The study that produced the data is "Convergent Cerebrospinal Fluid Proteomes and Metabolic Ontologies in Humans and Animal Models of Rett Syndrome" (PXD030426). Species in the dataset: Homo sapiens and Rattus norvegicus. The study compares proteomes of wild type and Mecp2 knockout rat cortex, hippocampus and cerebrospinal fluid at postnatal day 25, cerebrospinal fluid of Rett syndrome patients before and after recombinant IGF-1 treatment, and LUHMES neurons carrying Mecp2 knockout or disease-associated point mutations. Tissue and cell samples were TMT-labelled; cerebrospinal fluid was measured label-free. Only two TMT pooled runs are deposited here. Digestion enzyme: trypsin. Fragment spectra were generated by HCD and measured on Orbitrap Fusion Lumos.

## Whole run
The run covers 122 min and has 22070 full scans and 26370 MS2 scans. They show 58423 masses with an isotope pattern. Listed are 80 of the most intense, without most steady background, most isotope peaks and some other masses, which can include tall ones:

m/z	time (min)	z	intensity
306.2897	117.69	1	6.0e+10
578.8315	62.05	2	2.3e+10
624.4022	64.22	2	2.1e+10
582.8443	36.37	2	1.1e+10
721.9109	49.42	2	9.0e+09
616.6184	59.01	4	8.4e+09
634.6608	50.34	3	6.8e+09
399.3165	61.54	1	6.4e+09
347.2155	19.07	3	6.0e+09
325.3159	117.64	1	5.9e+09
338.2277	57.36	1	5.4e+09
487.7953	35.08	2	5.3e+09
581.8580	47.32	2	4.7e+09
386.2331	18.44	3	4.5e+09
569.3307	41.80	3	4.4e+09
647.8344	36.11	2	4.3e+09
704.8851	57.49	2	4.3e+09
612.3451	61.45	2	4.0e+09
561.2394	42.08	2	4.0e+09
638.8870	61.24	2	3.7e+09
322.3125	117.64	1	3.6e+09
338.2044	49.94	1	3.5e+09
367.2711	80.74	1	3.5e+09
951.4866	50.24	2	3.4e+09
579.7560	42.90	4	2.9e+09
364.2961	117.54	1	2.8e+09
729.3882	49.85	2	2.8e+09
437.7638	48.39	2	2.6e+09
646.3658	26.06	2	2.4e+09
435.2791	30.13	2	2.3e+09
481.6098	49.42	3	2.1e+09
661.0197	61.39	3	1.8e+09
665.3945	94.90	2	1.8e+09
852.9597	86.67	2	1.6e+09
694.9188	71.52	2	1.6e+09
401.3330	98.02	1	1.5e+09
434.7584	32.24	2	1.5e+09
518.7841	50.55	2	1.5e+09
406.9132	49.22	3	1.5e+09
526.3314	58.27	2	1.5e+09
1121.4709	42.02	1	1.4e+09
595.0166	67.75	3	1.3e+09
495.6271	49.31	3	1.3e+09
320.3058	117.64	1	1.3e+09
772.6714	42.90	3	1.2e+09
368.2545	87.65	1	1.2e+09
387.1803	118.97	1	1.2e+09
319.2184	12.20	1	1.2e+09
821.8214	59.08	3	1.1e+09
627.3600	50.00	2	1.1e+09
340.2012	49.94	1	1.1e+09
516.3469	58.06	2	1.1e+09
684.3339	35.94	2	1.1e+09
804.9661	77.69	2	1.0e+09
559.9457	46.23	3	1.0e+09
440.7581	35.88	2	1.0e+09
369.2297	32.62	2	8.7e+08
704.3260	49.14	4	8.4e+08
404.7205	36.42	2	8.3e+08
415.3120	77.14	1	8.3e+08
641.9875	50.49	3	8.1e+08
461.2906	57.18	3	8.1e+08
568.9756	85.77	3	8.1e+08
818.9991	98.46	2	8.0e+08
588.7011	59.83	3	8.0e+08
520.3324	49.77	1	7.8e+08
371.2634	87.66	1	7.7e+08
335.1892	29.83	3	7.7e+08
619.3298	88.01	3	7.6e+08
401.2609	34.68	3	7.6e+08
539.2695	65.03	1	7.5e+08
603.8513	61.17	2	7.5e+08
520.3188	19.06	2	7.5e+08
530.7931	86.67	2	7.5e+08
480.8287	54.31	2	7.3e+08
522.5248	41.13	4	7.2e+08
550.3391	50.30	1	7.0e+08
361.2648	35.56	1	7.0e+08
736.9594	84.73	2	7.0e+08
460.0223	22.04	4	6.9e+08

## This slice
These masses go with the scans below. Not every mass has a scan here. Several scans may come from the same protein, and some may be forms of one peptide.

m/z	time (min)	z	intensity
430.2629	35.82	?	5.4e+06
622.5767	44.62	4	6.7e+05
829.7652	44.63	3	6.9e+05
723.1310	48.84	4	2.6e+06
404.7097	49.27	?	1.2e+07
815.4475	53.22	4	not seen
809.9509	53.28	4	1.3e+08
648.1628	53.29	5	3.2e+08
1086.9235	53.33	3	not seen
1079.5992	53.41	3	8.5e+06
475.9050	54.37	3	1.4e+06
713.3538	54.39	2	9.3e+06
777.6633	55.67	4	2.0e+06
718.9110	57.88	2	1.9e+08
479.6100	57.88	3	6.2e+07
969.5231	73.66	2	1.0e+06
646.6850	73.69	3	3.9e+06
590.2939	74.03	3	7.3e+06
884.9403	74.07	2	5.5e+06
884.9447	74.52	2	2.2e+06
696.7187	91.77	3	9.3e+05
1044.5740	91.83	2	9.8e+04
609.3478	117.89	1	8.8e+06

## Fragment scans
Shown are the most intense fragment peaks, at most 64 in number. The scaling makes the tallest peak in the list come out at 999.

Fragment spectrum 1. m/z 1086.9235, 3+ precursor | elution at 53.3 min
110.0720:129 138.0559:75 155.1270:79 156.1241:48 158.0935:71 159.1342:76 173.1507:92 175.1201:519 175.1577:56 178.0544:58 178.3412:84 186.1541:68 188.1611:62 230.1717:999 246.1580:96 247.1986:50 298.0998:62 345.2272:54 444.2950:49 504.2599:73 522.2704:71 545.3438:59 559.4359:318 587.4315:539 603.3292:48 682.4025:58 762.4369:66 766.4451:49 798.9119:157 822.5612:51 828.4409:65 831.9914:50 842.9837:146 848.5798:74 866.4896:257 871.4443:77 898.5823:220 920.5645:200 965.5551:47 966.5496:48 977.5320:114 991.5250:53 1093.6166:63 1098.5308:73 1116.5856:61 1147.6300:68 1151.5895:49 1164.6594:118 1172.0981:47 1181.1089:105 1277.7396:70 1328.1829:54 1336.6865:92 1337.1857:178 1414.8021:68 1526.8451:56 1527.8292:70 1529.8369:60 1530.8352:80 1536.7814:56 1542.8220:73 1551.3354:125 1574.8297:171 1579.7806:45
Leading candidate: (+229.16)-K(+229.16)PVDEYK(+229.16)DC(+57.02)HLAQVPSHTVVAR with a sodium ion in place of a proton (+21.982 Da) (unlocalised)
Estimated confidence: 0.90
Assigned peaks:
- imm H, 110.07
- y1-NH3, 158.09
- y1, 175.12
- whole tag, 230.17
- y2, 246.16
- int C(+57.02)H, 298.10
- y3, 345.23
- y4, 444.30
- int PSHTV, 522.27
- y5, 545.34
- a1, 559.44
- b1, 587.43
- y6, 682.40
- b8++, 842.98
- y8, 866.49
- b4, 898.58
- y9, 965.56
- b10++, 991.53
- y10, 1093.62
- y17++, 1116.59
- b13++, 1147.63
- y11, 1164.66
- y18-H2O++, 1172.10
- y18++, 1181.11
- y12, 1277.74
- y21++, 1336.69
- y21++ isotope, 1337.19
- y13, 1414.80
- y14, 1574.83

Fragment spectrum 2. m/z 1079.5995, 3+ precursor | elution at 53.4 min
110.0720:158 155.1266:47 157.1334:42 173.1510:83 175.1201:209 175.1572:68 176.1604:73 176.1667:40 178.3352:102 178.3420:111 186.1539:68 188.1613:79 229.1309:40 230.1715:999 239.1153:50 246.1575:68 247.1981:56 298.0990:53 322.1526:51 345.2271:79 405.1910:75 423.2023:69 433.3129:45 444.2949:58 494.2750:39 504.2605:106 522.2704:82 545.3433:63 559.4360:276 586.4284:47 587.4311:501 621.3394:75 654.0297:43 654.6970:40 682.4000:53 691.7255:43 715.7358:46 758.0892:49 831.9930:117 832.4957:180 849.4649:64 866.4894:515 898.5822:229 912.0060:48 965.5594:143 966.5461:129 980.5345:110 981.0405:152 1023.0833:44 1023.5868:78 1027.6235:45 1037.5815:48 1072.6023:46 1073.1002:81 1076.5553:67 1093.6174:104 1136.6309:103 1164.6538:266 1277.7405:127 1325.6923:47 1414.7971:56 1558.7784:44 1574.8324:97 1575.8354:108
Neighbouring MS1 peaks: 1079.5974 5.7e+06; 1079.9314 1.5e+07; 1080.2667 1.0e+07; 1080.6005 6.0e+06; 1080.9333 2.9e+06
Against scan 1, this peptide measures about 21.97 Da lighter. Recurring here: scan 1's y6, y8, y9, y10, y11, y12, y13 and y14. Shifted by that mass, divided by the ion's charge: scan 1's b8++ to 831.99, b10++ to 980.53, b13++ to 1136.63, y21++ to 1325.69.
Leading candidate: (+229.16)-K(+229.16)PVDEYK(+229.16)DC(+57.02)HLAQVPSHTVVAR
Estimated confidence: 0.99
Assigned peaks:
- imm H, 110.07
- y1, 175.12
- y2-NH3, 229.13
- whole tag, 230.17
- int HT, 239.12
- y2, 246.16
- int C(+57.02)H, 298.10
- int PSH, 322.15
- y3, 345.23
- int PSHT, 423.20
- y4, 444.29
- int PSHTV, 522.27
- y5, 545.34
- a1, 559.44
- b1, 587.43
- int PSHTVV, 621.34
- y6, 682.40
- b8++, 831.99
- b8++ isotope, 832.50
- y8-NH3, 849.46
- y8, 866.49
- b4, 898.58
- b9++, 912.01
- y9, 965.56
- b10++, 980.53
- b10++ isotope, 981.04
- b5, 1027.62
- b12++, 1072.60
- b12++ isotope, 1073.10
- y10, 1093.62
- b13++, 1136.63
- y11, 1164.65
- y12, 1277.74
- y21++, 1325.69
- y13, 1414.80
- y14, 1574.83
- y14 isotope, 1575.84

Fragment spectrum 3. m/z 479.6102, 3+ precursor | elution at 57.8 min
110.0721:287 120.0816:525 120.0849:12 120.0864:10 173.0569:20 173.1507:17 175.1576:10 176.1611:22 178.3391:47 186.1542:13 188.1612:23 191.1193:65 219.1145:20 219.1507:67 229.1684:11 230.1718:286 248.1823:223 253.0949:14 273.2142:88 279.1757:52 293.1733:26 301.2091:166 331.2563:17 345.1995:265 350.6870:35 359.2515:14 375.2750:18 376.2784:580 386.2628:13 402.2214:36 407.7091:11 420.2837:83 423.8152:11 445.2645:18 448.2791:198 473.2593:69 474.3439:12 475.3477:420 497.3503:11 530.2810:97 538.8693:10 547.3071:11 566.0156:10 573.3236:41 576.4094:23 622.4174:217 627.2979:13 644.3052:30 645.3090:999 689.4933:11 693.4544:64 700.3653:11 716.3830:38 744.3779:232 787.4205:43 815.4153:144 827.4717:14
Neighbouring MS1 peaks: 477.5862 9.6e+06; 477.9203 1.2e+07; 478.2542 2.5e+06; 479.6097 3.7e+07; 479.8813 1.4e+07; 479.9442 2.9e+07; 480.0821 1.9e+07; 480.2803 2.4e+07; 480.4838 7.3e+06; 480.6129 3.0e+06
Leading candidate: (+229.16)-DGAGDVAFVK(+229.16)
Estimated confidence: 0.99
Assigned peaks:
- imm F, 120.08
- int GD, 173.06
- int AF-CO, 191.12
- int AF, 219.11
- whole tag, 230.17
- b1, 345.20
- y1-NH3, 359.25
- y1, 376.28
- b2, 402.22
- a3, 445.26
- b3, 473.26
- y2, 475.35
- b4, 530.28
- y3, 622.42
- b5-H2O, 627.30
- b5, 645.31
- y4, 693.45
- a6, 716.38
- b6, 744.38
- a7, 787.42
- b7, 815.42

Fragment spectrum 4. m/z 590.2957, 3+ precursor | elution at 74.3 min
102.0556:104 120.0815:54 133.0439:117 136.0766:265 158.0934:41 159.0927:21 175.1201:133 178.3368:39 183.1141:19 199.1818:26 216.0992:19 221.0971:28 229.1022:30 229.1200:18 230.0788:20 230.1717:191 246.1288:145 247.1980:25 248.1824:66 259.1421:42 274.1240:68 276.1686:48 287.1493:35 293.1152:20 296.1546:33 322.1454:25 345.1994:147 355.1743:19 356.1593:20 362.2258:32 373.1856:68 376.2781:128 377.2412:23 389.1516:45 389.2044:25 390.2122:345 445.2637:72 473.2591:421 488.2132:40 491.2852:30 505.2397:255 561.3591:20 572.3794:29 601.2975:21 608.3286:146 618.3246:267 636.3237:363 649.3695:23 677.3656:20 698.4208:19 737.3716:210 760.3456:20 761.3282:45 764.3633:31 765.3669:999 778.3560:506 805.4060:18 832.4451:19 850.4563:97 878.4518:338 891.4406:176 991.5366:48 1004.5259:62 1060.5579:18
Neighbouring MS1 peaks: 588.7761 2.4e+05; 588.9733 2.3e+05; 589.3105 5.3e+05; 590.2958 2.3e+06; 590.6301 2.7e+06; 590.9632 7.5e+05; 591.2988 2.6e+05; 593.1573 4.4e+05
Leading candidate: (+229.16)-DQYELLC(+57.02)LDNTR
Estimated confidence: 0.99
Assigned peaks:
- imm E, 102.06
- imm C(cam), 133.04
- imm Y, 136.08
- y1-NH3, 158.09
- y1, 175.12
- int NT, 216.10
- int LD, 229.12
- int DN, 230.08
- whole tag, 230.17
- int LC(+57.02)-CO, 246.13
- y2-NH3, 259.14
- int LC(+57.02), 274.12
- y2, 276.17
- int YE, 293.12
- b1, 345.20
- y3-NH3, 373.19
- int C(+57.02)LD, 389.15
- y3, 390.21
- a2, 445.26
- b2, 473.26
- y4-NH3, 488.21
- y4, 505.24
- y5-NH3, 601.30
- a3, 608.33
- y5, 618.32
- b3, 636.32
- a4, 737.37
- y6-H2O, 760.35
- y6-NH3, 761.33
- b4, 765.37
- y6, 778.36
- a5, 850.46
- b5, 878.45
- y7, 891.44
- b6, 991.54
- y8, 1004.53

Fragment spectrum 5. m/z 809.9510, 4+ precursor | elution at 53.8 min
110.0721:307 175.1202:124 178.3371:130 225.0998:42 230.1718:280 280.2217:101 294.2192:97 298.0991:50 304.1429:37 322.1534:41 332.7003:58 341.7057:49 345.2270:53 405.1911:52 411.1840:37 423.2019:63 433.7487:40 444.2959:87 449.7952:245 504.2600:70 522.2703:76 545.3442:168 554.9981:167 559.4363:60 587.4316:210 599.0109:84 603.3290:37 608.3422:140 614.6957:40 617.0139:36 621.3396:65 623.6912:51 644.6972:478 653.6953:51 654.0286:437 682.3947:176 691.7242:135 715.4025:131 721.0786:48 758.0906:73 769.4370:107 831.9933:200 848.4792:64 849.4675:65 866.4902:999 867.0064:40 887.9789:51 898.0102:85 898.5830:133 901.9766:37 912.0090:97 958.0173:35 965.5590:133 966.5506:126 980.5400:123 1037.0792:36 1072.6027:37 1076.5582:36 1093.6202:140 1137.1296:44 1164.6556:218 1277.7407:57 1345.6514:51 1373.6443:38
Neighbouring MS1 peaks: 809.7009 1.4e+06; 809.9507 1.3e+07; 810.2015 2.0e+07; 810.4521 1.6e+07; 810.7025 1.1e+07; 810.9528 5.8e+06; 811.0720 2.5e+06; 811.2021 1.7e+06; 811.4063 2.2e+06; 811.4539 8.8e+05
Same neutral mass as scan 2, at another charge and at about the same time. The peaks in common include that scan's y3, y4, y5, y8, y9, y10, y11 and y12.
Leading candidate: (+229.16)-K(+229.16)PVDEYK(+229.16)DC(+57.02)HLAQVPSHTVVAR
Estimated confidence: 0.99
Assigned peaks:
- imm H, 110.07
- y1, 175.12
- int SH, 225.10
- whole tag, 230.17
- b1++, 294.22
- int C(+57.02)H, 298.10
- int PSH-H2O, 304.14
- int PSH, 322.15
- y6-H2O++, 332.70
- y6++, 341.71
- y3, 345.23
- int C(+57.02)HL, 411.18
- int PSHT, 423.20
- y8++, 433.75
- y4, 444.30
- b4++, 449.80
- int PSHTV, 522.27
- y5, 545.34
- b8+++, 555.00
- a1, 559.44
- b1, 587.43
- b9+++, 608.34
- int PSHTVV, 621.34
- b10+++, 654.03
- b11+++, 691.72
- b12+++, 715.40
- b13+++, 758.09
- y7, 769.44
- b8++, 831.99
- y8-H2O, 848.48
- y8-NH3, 849.47
- y8, 866.49
- b4, 898.58
- b9++, 912.01
- y9, 965.56
- b10++, 980.54
- b11++, 1037.08
- b12++, 1072.60
- y10, 1093.62
- y11, 1164.66
- y12, 1277.74

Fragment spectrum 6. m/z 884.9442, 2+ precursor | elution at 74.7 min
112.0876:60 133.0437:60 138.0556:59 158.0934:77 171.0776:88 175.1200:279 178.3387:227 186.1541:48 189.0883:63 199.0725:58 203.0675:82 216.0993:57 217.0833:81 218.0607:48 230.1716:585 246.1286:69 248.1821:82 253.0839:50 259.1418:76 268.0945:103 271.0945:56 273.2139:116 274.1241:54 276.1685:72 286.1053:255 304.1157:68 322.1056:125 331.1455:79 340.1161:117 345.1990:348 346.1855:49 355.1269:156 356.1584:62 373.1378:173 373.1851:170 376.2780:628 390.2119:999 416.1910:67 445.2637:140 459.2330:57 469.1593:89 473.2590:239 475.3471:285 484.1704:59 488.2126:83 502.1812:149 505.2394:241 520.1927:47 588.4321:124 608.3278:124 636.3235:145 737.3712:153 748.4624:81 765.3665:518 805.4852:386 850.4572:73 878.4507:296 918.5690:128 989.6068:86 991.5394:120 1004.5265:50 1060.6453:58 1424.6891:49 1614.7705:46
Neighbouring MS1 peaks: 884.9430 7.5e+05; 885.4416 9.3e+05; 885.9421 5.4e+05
The same neutral mass as scan 4, in a different charge state and at about the same time. Shared peaks include that scan's b4, b5, b6, y1, y2, y3, y4 and y8.
Leading candidate: (+229.16)-DQYELLC(+57.02)LDNTR
Estimated confidence: 0.99
Assigned peaks:
- imm R-NH3, 112.09
- imm C(cam), 133.04
- y1-NH3, 158.09
- y1, 175.12
- int NT, 216.10
- whole tag, 230.17
- int LC(+57.02)-CO, 246.13
- y2-NH3, 259.14
- int LC(+57.02), 274.12
- y2, 276.17
- b1, 345.20
- y3-NH3, 373.19
- y3, 390.21
- a2, 445.26
- b2, 473.26
- y4-NH3, 488.21
- y4, 505.24
- a3, 608.33
- b3, 636.32
- a4, 737.37
- b4, 765.37
- a5, 850.46
- b5, 878.45
- b6, 991.54
- y8, 1004.53
- y11, 1424.69

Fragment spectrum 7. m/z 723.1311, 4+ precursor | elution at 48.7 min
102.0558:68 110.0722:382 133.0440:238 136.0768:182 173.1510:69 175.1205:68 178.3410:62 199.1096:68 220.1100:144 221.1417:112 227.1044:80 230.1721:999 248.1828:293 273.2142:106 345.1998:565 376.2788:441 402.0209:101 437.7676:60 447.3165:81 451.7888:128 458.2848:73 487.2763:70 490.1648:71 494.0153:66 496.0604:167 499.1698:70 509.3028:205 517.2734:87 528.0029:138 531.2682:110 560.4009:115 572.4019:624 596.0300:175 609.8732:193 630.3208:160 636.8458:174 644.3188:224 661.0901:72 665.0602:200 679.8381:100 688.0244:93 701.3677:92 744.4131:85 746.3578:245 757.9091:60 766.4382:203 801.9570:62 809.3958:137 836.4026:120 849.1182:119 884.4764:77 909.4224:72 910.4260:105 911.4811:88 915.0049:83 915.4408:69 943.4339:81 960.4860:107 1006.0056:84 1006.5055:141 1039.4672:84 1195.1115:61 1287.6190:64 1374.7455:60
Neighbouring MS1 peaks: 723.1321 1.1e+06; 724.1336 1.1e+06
Leading candidate: (+229.16)-N(+0.98)LREGTC(+57.02)PEAPTDEC(+57.02)K(+229.16)PVK(+229.16)
Estimated confidence: 0.90
Assigned peaks:
- imm E, 102.06
- imm C(cam), 133.04
- whole tag, 230.17
- b1, 345.20
- y1, 376.28
- b2, 458.28
- b7++, 531.27
- y3, 572.40
- y6++, 609.87
- b9++, 644.32
- b10++, 679.84
- y9++, 766.44
- y10++, 801.96
- b13++, 836.40
- y18+++, 849.12
- b6-NH3, 884.48
- y12++, 915.00
- b9, 1287.62

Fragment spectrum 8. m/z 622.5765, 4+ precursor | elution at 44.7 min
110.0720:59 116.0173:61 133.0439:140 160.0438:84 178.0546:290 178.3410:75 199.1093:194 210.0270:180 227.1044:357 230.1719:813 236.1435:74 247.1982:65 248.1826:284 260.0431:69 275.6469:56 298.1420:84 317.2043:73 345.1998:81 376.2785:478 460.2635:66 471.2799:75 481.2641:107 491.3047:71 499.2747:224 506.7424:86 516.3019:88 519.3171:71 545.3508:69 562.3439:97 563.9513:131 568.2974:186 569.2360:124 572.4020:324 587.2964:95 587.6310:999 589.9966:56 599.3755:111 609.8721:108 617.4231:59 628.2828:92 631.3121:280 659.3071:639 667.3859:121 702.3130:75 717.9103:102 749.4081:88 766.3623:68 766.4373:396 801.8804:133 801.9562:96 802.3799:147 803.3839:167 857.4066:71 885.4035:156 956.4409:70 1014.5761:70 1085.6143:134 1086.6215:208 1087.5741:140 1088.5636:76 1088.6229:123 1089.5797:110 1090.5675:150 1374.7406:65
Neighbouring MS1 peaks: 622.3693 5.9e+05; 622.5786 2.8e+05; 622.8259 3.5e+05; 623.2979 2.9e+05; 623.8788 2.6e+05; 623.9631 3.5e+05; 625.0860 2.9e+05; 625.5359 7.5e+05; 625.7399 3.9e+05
Leading candidate: (+229.16)-E(-18.01)GTC(+57.02)PEAPTDEC(+57.02)K(+229.16)PVK(+229.16)
Estimated confidence: 0.45
Alternatives: (+229.16)-EGT(-18.01)C(+57.02)PEAPTDEC(+57.02)K(+229.16)PVK(+229.16), 0.40; none of these, 0.15
These differ only in where the modification sits.
Assigned peaks (best match):
- imm C(cam), 133.04
- whole tag, 230.17
- int PEA, 298.14
- y1, 376.28
- a3, 471.28
- b3-H2O, 481.26
- b3, 499.27
- y5++, 545.35
- y3, 572.40
- y6++, 609.87
- a4, 631.31
- b4, 659.31
- y7++, 667.39
- y8++, 717.91
- y9++, 766.44
- y10++, 801.96
- a6, 857.41
- b6, 885.40
- b7, 956.44

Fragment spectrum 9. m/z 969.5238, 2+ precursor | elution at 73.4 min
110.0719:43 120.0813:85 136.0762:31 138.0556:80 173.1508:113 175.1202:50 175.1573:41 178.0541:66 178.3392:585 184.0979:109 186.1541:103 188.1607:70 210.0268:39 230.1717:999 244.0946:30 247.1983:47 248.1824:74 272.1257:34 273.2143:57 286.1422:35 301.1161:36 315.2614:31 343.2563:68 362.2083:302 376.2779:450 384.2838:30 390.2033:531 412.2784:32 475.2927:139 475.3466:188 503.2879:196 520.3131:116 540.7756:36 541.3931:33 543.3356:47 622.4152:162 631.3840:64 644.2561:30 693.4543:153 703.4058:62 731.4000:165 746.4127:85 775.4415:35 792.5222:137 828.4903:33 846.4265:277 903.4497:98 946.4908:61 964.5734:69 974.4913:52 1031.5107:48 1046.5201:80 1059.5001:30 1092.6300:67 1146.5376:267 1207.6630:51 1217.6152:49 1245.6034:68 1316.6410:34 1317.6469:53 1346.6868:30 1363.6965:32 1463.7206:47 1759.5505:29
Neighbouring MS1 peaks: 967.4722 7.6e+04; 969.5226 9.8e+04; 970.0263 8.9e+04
Relative to scan 3, this peptide measures about 501.22 Da heavier. Recurring here: that scan's y1, y2, y3 and y4. Moved by the same mass: scan 3's b1 to 846.43 (b4 here), b2 to 903.45 (b5 here), b3 to 974.49 (b6 here), b4 to 1031.51 (b7 here), b5 to 1146.54 (b8 here).
Leading candidate: (+229.16)-C(+57.02)LK(+100.02)DGAGDVAFVK(+229.16)
Estimated confidence: 0.90
Assigned peaks:
- imm F, 120.08
- whole tag, 230.17
- int DGA, 244.09
- int GDV, 272.13
- int DVA, 286.14
- int DGAG, 301.12
- a1, 362.21
- y1, 376.28
- b1, 390.20
- a2, 475.29
- y2, 475.35
- b2, 503.29
- y3, 622.42
- y4, 693.45
- a3, 703.41
- b3, 731.40
- y5, 792.52
- b4, 846.43
- b5, 903.45
- a6, 946.49
- y7, 964.57
- b6, 974.49
- b7, 1031.51
- y9, 1092.63
- b8, 1146.54
- y10, 1207.66
- a9, 1217.62
- b9, 1245.60
- b10, 1316.64
- b10 isotope, 1317.65
- b11, 1463.72

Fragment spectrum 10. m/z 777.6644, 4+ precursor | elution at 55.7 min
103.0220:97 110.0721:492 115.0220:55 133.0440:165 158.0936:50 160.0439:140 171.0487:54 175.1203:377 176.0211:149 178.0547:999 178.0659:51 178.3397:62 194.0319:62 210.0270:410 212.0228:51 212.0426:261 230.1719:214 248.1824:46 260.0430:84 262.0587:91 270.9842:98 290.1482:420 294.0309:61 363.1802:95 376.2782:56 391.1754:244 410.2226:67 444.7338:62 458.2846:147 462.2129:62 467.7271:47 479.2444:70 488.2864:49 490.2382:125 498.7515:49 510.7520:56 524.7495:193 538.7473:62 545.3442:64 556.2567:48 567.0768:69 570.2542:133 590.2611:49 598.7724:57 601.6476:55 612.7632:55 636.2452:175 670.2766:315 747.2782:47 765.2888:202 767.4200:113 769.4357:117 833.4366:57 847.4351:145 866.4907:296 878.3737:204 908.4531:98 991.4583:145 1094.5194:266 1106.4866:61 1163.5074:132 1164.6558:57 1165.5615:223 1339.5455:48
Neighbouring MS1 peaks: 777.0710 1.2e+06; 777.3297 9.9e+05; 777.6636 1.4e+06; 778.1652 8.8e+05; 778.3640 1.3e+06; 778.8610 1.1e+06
Leading candidate: (+229.16)-K(+100.02)PVDEYK(+229.16)DC(+57.02)HLAQVPSHTVVAR
Estimated confidence: 0.40
Alternatives: none of these, 0.60
Assigned peaks:
- imm H, 110.07
- imm C(cam), 133.04
- y1-NH3, 158.09
- y1, 175.12
- whole tag, 230.17
- b1, 458.28
- y5, 545.34
- b8++, 767.42
- b4, 769.44
- b9++, 847.44
- y8, 866.49
- y11, 1164.66

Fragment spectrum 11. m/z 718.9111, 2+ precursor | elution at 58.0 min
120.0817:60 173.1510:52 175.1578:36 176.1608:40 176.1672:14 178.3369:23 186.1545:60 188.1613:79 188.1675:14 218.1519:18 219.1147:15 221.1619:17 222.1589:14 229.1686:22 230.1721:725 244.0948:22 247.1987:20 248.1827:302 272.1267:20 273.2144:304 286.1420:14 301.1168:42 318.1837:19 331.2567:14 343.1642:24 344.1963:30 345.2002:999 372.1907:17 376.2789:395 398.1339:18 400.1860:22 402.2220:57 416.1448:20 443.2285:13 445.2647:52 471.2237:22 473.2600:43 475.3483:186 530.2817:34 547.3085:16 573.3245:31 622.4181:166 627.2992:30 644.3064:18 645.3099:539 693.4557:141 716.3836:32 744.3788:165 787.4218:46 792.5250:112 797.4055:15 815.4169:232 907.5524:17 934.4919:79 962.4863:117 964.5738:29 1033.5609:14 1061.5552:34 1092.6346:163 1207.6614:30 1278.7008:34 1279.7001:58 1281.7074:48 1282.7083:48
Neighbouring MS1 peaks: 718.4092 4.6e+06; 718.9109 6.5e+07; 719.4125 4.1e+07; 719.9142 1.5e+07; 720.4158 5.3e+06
The same neutral mass as scan 3, in a different charge state and at about the same time. The peaks in common include that scan's b4, b5, b6, b7, y1, y2, y3 and y4.
Leading candidate: (+229.16)-DGAGDVAFVK(+229.16)
Estimated confidence: 0.99
Assigned peaks:
- imm F, 120.08
- int AF, 219.11
- whole tag, 230.17
- int AGD, 244.09
- int GDV, 272.13
- int DVA, 286.14
- int GAGD, 301.12
- int VAF, 318.18
- int AGDV, 343.16
- b1, 345.20
- y1, 376.28
- b2, 402.22
- a3, 445.26
- b3, 473.26
- y2, 475.35
- b4, 530.28
- y3, 622.42
- b5-H2O, 627.30
- b5, 645.31
- y4, 693.46
- a6, 716.38
- b6, 744.38
- a7, 787.42
- y5, 792.53
- b7-H2O, 797.41
- b7, 815.42
- y6, 907.55
- a8, 934.49
- b8, 962.49
- y7, 964.57
- a9, 1033.56
- b9, 1061.56
- y9, 1092.63

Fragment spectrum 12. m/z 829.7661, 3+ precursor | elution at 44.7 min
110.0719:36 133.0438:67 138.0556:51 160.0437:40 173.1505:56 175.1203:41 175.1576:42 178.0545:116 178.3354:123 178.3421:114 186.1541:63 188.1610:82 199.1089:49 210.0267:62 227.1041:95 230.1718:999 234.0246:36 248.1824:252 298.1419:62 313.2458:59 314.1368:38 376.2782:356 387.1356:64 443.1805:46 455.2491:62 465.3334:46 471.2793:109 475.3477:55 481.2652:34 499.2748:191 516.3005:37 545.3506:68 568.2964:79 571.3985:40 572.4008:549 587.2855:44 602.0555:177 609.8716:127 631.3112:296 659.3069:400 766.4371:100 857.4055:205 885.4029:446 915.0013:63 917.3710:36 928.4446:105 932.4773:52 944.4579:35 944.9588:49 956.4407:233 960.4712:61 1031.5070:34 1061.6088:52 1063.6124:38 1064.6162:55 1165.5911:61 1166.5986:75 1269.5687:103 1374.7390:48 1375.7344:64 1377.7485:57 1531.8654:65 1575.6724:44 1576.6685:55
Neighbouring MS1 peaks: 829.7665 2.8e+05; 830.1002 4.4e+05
Leading candidate: (+229.16)-E(-18.01)GTC(+57.02)PEAPTDEC(+57.02)K(+229.16)PVK(+229.16)
Estimated confidence: 0.50
Alternatives: (+229.16)-EGT(-18.01)C(+57.02)PEAPTDEC(+57.02)K(+229.16)PVK(+229.16), 0.40
These differ only in where the modification sits.
Assigned peaks (best match):
- imm C(cam), 133.04
- whole tag, 230.17
- int PEA, 298.14
- int PTD, 314.14
- y1, 376.28
- int C(+57.02)PE, 387.14
- int PTDE, 443.18
- y4++, 465.33
- a3, 471.28
- y2, 475.35
- b3-H2O, 481.27
- b3, 499.27
- y5++, 545.35
- y3, 572.40
- y6++, 609.87
- a4, 631.31
- b4, 659.31
- y9++, 766.44
- a6, 857.41
- b6, 885.40
- y12++, 915.00
- a7, 928.44
- b7, 956.44
- int PTDEC(+57.02)K(+229.16), 960.47
- b10, 1269.57
- y9, 1531.87

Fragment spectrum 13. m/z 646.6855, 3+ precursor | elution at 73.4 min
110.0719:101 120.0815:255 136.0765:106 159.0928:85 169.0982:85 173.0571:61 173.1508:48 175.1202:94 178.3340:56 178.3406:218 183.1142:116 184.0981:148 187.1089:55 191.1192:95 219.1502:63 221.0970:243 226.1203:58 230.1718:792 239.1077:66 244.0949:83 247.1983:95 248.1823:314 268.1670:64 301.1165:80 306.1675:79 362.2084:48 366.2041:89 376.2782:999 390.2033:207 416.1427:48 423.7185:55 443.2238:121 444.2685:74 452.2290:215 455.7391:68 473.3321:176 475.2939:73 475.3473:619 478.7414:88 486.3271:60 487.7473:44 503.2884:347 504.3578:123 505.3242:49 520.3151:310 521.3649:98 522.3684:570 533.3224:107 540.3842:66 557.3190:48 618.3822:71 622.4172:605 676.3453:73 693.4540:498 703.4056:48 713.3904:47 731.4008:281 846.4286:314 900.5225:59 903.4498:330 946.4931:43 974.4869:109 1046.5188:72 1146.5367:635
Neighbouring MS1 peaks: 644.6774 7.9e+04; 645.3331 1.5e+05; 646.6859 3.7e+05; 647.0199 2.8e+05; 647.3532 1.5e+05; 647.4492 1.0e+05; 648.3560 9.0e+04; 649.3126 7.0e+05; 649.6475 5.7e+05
Same neutral mass as scan 9, in a different charge state and at about the same time. The peaks in common include that scan's b4, b5, b6, b8, y1, y2, y3 and y4.
Leading candidate: (+229.16)-C(+57.02)LK(+100.02)DGAGDVAFVK(+229.16)
Estimated confidence: 0.90
Assigned peaks:
- imm F, 120.08
- int DG, 173.06
- whole tag, 230.17
- int DGA, 244.09
- int DGAG, 301.12
- a1, 362.21
- b3++, 366.20
- y1, 376.28
- b1, 390.20
- b4++, 423.72
- b5-H2O++, 443.22
- b5++, 452.23
- a2, 475.29
- y2, 475.35
- b6-H2O++, 478.74
- b6++, 487.75
- b2, 503.29
- y3, 622.42
- y4, 693.45
- a3, 703.41
- b3-H2O, 713.39
- b3, 731.40
- b4, 846.43
- b5, 903.45
- a6, 946.49
- b6, 974.49
- b8, 1146.54

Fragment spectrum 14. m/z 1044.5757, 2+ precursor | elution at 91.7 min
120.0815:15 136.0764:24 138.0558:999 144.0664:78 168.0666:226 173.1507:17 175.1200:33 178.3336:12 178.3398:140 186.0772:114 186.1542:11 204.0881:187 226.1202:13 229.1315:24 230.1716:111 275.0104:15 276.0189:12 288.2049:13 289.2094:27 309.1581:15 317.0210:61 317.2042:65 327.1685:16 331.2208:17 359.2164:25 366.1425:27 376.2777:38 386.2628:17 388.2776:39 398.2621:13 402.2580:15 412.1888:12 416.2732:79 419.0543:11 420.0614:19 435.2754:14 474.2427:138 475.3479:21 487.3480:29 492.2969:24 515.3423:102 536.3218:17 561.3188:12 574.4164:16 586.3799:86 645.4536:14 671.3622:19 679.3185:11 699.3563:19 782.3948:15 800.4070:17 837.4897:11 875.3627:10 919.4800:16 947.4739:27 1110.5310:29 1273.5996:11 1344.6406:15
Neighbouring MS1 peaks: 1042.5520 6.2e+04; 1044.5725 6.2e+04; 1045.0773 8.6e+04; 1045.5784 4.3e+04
Leading candidate: (+229.16)-EDPQTFYYAVAVVK(+229.16)
Estimated confidence: 0.90
Assigned peaks:
- imm F, 120.08
- imm Y, 136.08
- whole tag, 230.17
- a1, 331.22
- b1, 359.22
- y1, 376.28
- b2, 474.24
- y2, 475.35
- y3, 574.42
- y4, 645.45
- a4, 671.36
- b4, 699.36
- b5-H2O, 782.39
- b5, 800.41
- a6, 919.48
- b6, 947.47
- b7, 1110.53
- b8, 1273.60
- b9, 1344.64

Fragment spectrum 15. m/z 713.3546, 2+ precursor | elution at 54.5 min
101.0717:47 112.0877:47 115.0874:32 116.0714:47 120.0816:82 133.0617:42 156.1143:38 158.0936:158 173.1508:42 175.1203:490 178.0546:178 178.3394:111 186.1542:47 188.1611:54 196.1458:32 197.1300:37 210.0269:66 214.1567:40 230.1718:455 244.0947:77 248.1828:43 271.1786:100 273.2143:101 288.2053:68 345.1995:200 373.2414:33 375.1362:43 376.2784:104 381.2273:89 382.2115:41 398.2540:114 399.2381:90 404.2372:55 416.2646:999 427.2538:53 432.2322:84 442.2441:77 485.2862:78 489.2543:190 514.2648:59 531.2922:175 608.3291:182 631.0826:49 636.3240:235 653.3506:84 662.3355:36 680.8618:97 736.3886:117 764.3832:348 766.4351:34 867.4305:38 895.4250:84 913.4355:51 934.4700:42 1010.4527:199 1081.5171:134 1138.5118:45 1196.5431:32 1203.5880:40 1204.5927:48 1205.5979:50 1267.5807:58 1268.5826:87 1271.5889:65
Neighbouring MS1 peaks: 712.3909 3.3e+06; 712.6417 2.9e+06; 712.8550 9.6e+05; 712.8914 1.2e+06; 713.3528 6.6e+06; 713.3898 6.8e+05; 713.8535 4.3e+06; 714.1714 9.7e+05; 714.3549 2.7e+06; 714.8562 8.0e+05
Leading candidate: (+229.16)-DSGFQMN(+0.98)QLR
Estimated confidence: 0.99
Assigned peaks:
- imm Q, 101.07
- imm R-NH3, 112.09
- imm F, 120.08
- y1-NH3, 158.09
- y1, 175.12
- whole tag, 230.17
- int N(+0.98)Q, 244.09
- y2-NH3, 271.18
- y2, 288.21
- b1, 345.20
- int QMN(+0.98), 375.14
- y3-H2O, 398.25
- y3-NH3, 399.24
- a2, 404.24
- y3, 416.26
- b2, 432.23
- b3, 489.25
- y4-NH3, 514.26
- y4, 531.29
- a4, 608.33
- b4, 636.32
- y5, 662.34
- a5, 736.39
- b5, 764.38
- a6, 867.43
- b6, 895.43
- b7, 1010.45
- y9, 1081.52
- b8, 1138.51

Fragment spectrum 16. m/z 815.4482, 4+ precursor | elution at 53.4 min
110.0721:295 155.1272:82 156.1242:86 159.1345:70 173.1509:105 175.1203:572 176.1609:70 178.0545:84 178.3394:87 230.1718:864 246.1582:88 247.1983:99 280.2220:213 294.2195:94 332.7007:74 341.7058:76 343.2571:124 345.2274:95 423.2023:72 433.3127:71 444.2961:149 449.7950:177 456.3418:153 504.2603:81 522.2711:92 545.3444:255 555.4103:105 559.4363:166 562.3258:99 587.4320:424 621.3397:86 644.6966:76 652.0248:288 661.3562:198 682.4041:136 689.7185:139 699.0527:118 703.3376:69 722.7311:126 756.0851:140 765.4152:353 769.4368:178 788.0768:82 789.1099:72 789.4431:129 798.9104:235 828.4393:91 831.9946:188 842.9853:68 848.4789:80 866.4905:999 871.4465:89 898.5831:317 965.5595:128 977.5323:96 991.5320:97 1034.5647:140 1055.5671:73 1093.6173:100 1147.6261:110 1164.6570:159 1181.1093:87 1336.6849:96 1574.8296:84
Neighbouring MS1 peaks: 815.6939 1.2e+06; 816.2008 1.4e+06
The same neutral mass as scan 1, in a different charge state and at about the same time. The peaks in common include that scan's y6, y8, y9, y10, y11, y14, y18++ and y21++.
Leading candidate: (+229.16)-K(+229.16)PVDEYK(+229.16)DC(+57.02)HLAQVPSHTVVAR with a sodium ion in place of a proton (+21.982 Da) (unlocalised)
Estimated confidence: 0.90
Assigned peaks:
- imm H, 110.07
- y1, 175.12
- whole tag, 230.17
- y2, 246.16
- b1++, 294.22
- y6-H2O++, 332.70
- y6++, 341.71
- y3, 345.23
- int PSHT, 423.20
- y4, 444.30
- b4++, 449.80
- int PSHTV, 522.27
- y5, 545.34
- a1, 559.44
- b8+++, 562.33
- b1, 587.43
- int PSHTVV, 621.34
- b10+++, 661.36
- y6, 682.40
- b11+++, 699.05
- b12+++, 722.73
- b13+++, 765.42
- y7, 769.44
- b8++, 842.99
- y8-H2O, 848.48
- y8, 866.49
- b4, 898.58
- y9, 965.56
- b10++, 991.53
- y10, 1093.62
- b13++, 1147.63
- y11, 1164.66
- y18++, 1181.11
- y21++, 1336.68
- y14, 1574.83

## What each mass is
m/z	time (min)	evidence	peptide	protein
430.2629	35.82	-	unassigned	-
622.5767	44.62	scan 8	(+229.16)-E(-18.01)GTC(+57.02)PEAPTDEC(+57.02)K(+229.16)PVK(+229.16) (site uncertain)	TF
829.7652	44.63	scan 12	(+229.16)-E(-18.01)GTC(+57.02)PEAPTDEC(+57.02)K(+229.16)PVK(+229.16) (site uncertain)	TF
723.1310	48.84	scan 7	(+229.16)-N(+0.98)LREGTC(+57.02)PEAPTDEC(+57.02)K(+229.16)PVK(+229.16)	TF
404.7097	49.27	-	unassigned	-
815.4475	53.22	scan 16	(+229.16)-K(+229.16)PVDEYK(+229.16)DC(+57.02)HLAQVPSHTVVAR with a sodium ion in place of a proton (+21.982 Da); the site is not settled	TF
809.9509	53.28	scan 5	(+229.16)-K(+229.16)PVDEYK(+229.16)DC(+57.02)HLAQVPSHTVVAR	TF
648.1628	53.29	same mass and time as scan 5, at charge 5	(+229.16)-K(+229.16)PVDEYK(+229.16)DC(+57.02)HLAQVPSHTVVAR	TF
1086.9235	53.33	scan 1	(+229.16)-K(+229.16)PVDEYK(+229.16)DC(+57.02)HLAQVPSHTVVAR with a sodium ion in place of a proton (+21.982 Da) (unlocalised)	TF
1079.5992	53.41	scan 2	(+229.16)-K(+229.16)PVDEYK(+229.16)DC(+57.02)HLAQVPSHTVVAR	TF
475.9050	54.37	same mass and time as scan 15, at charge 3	(+229.16)-DSGFQMN(+0.98)QLR	TF
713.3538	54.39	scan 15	(+229.16)-DSGFQMN(+0.98)QLR	TF
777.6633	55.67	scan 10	(+229.16)-K(+100.02)PVDEYK(+229.16)DC(+57.02)HLAQVPSHTVVAR (only a guess)	TF, if the peptide is right
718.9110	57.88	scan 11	(+229.16)-DGAGDVAFVK(+229.16)	TF
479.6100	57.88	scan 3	(+229.16)-DGAGDVAFVK(+229.16)	TF
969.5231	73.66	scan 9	(+229.16)-C(+57.02)LK(+100.02)DGAGDVAFVK(+229.16)	TF
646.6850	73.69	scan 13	(+229.16)-C(+57.02)LK(+100.02)DGAGDVAFVK(+229.16)	TF
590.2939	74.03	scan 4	(+229.16)-DQYELLC(+57.02)LDNTR	TF
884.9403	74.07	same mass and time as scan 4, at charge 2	(+229.16)-DQYELLC(+57.02)LDNTR	TF
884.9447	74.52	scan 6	(+229.16)-DQYELLC(+57.02)LDNTR	TF
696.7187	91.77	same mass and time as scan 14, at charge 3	(+229.16)-EDPQTFYYAVAVVK(+229.16)	TF
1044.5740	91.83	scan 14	(+229.16)-EDPQTFYYAVAVVK(+229.16)	TF
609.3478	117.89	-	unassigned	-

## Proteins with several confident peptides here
- Scans 1, 2, 3, 4, 5, 6, 7, 8, 9, 11, 12, 13, 14, 15 and 16: 8 peptides of Serotransferrin (TF, P02787, Homo sapiens). These scans cover residues 108-121, 123-132, 213-225, 240-273 and 344-362 of its 698 residues. Scan 10 may belong here too.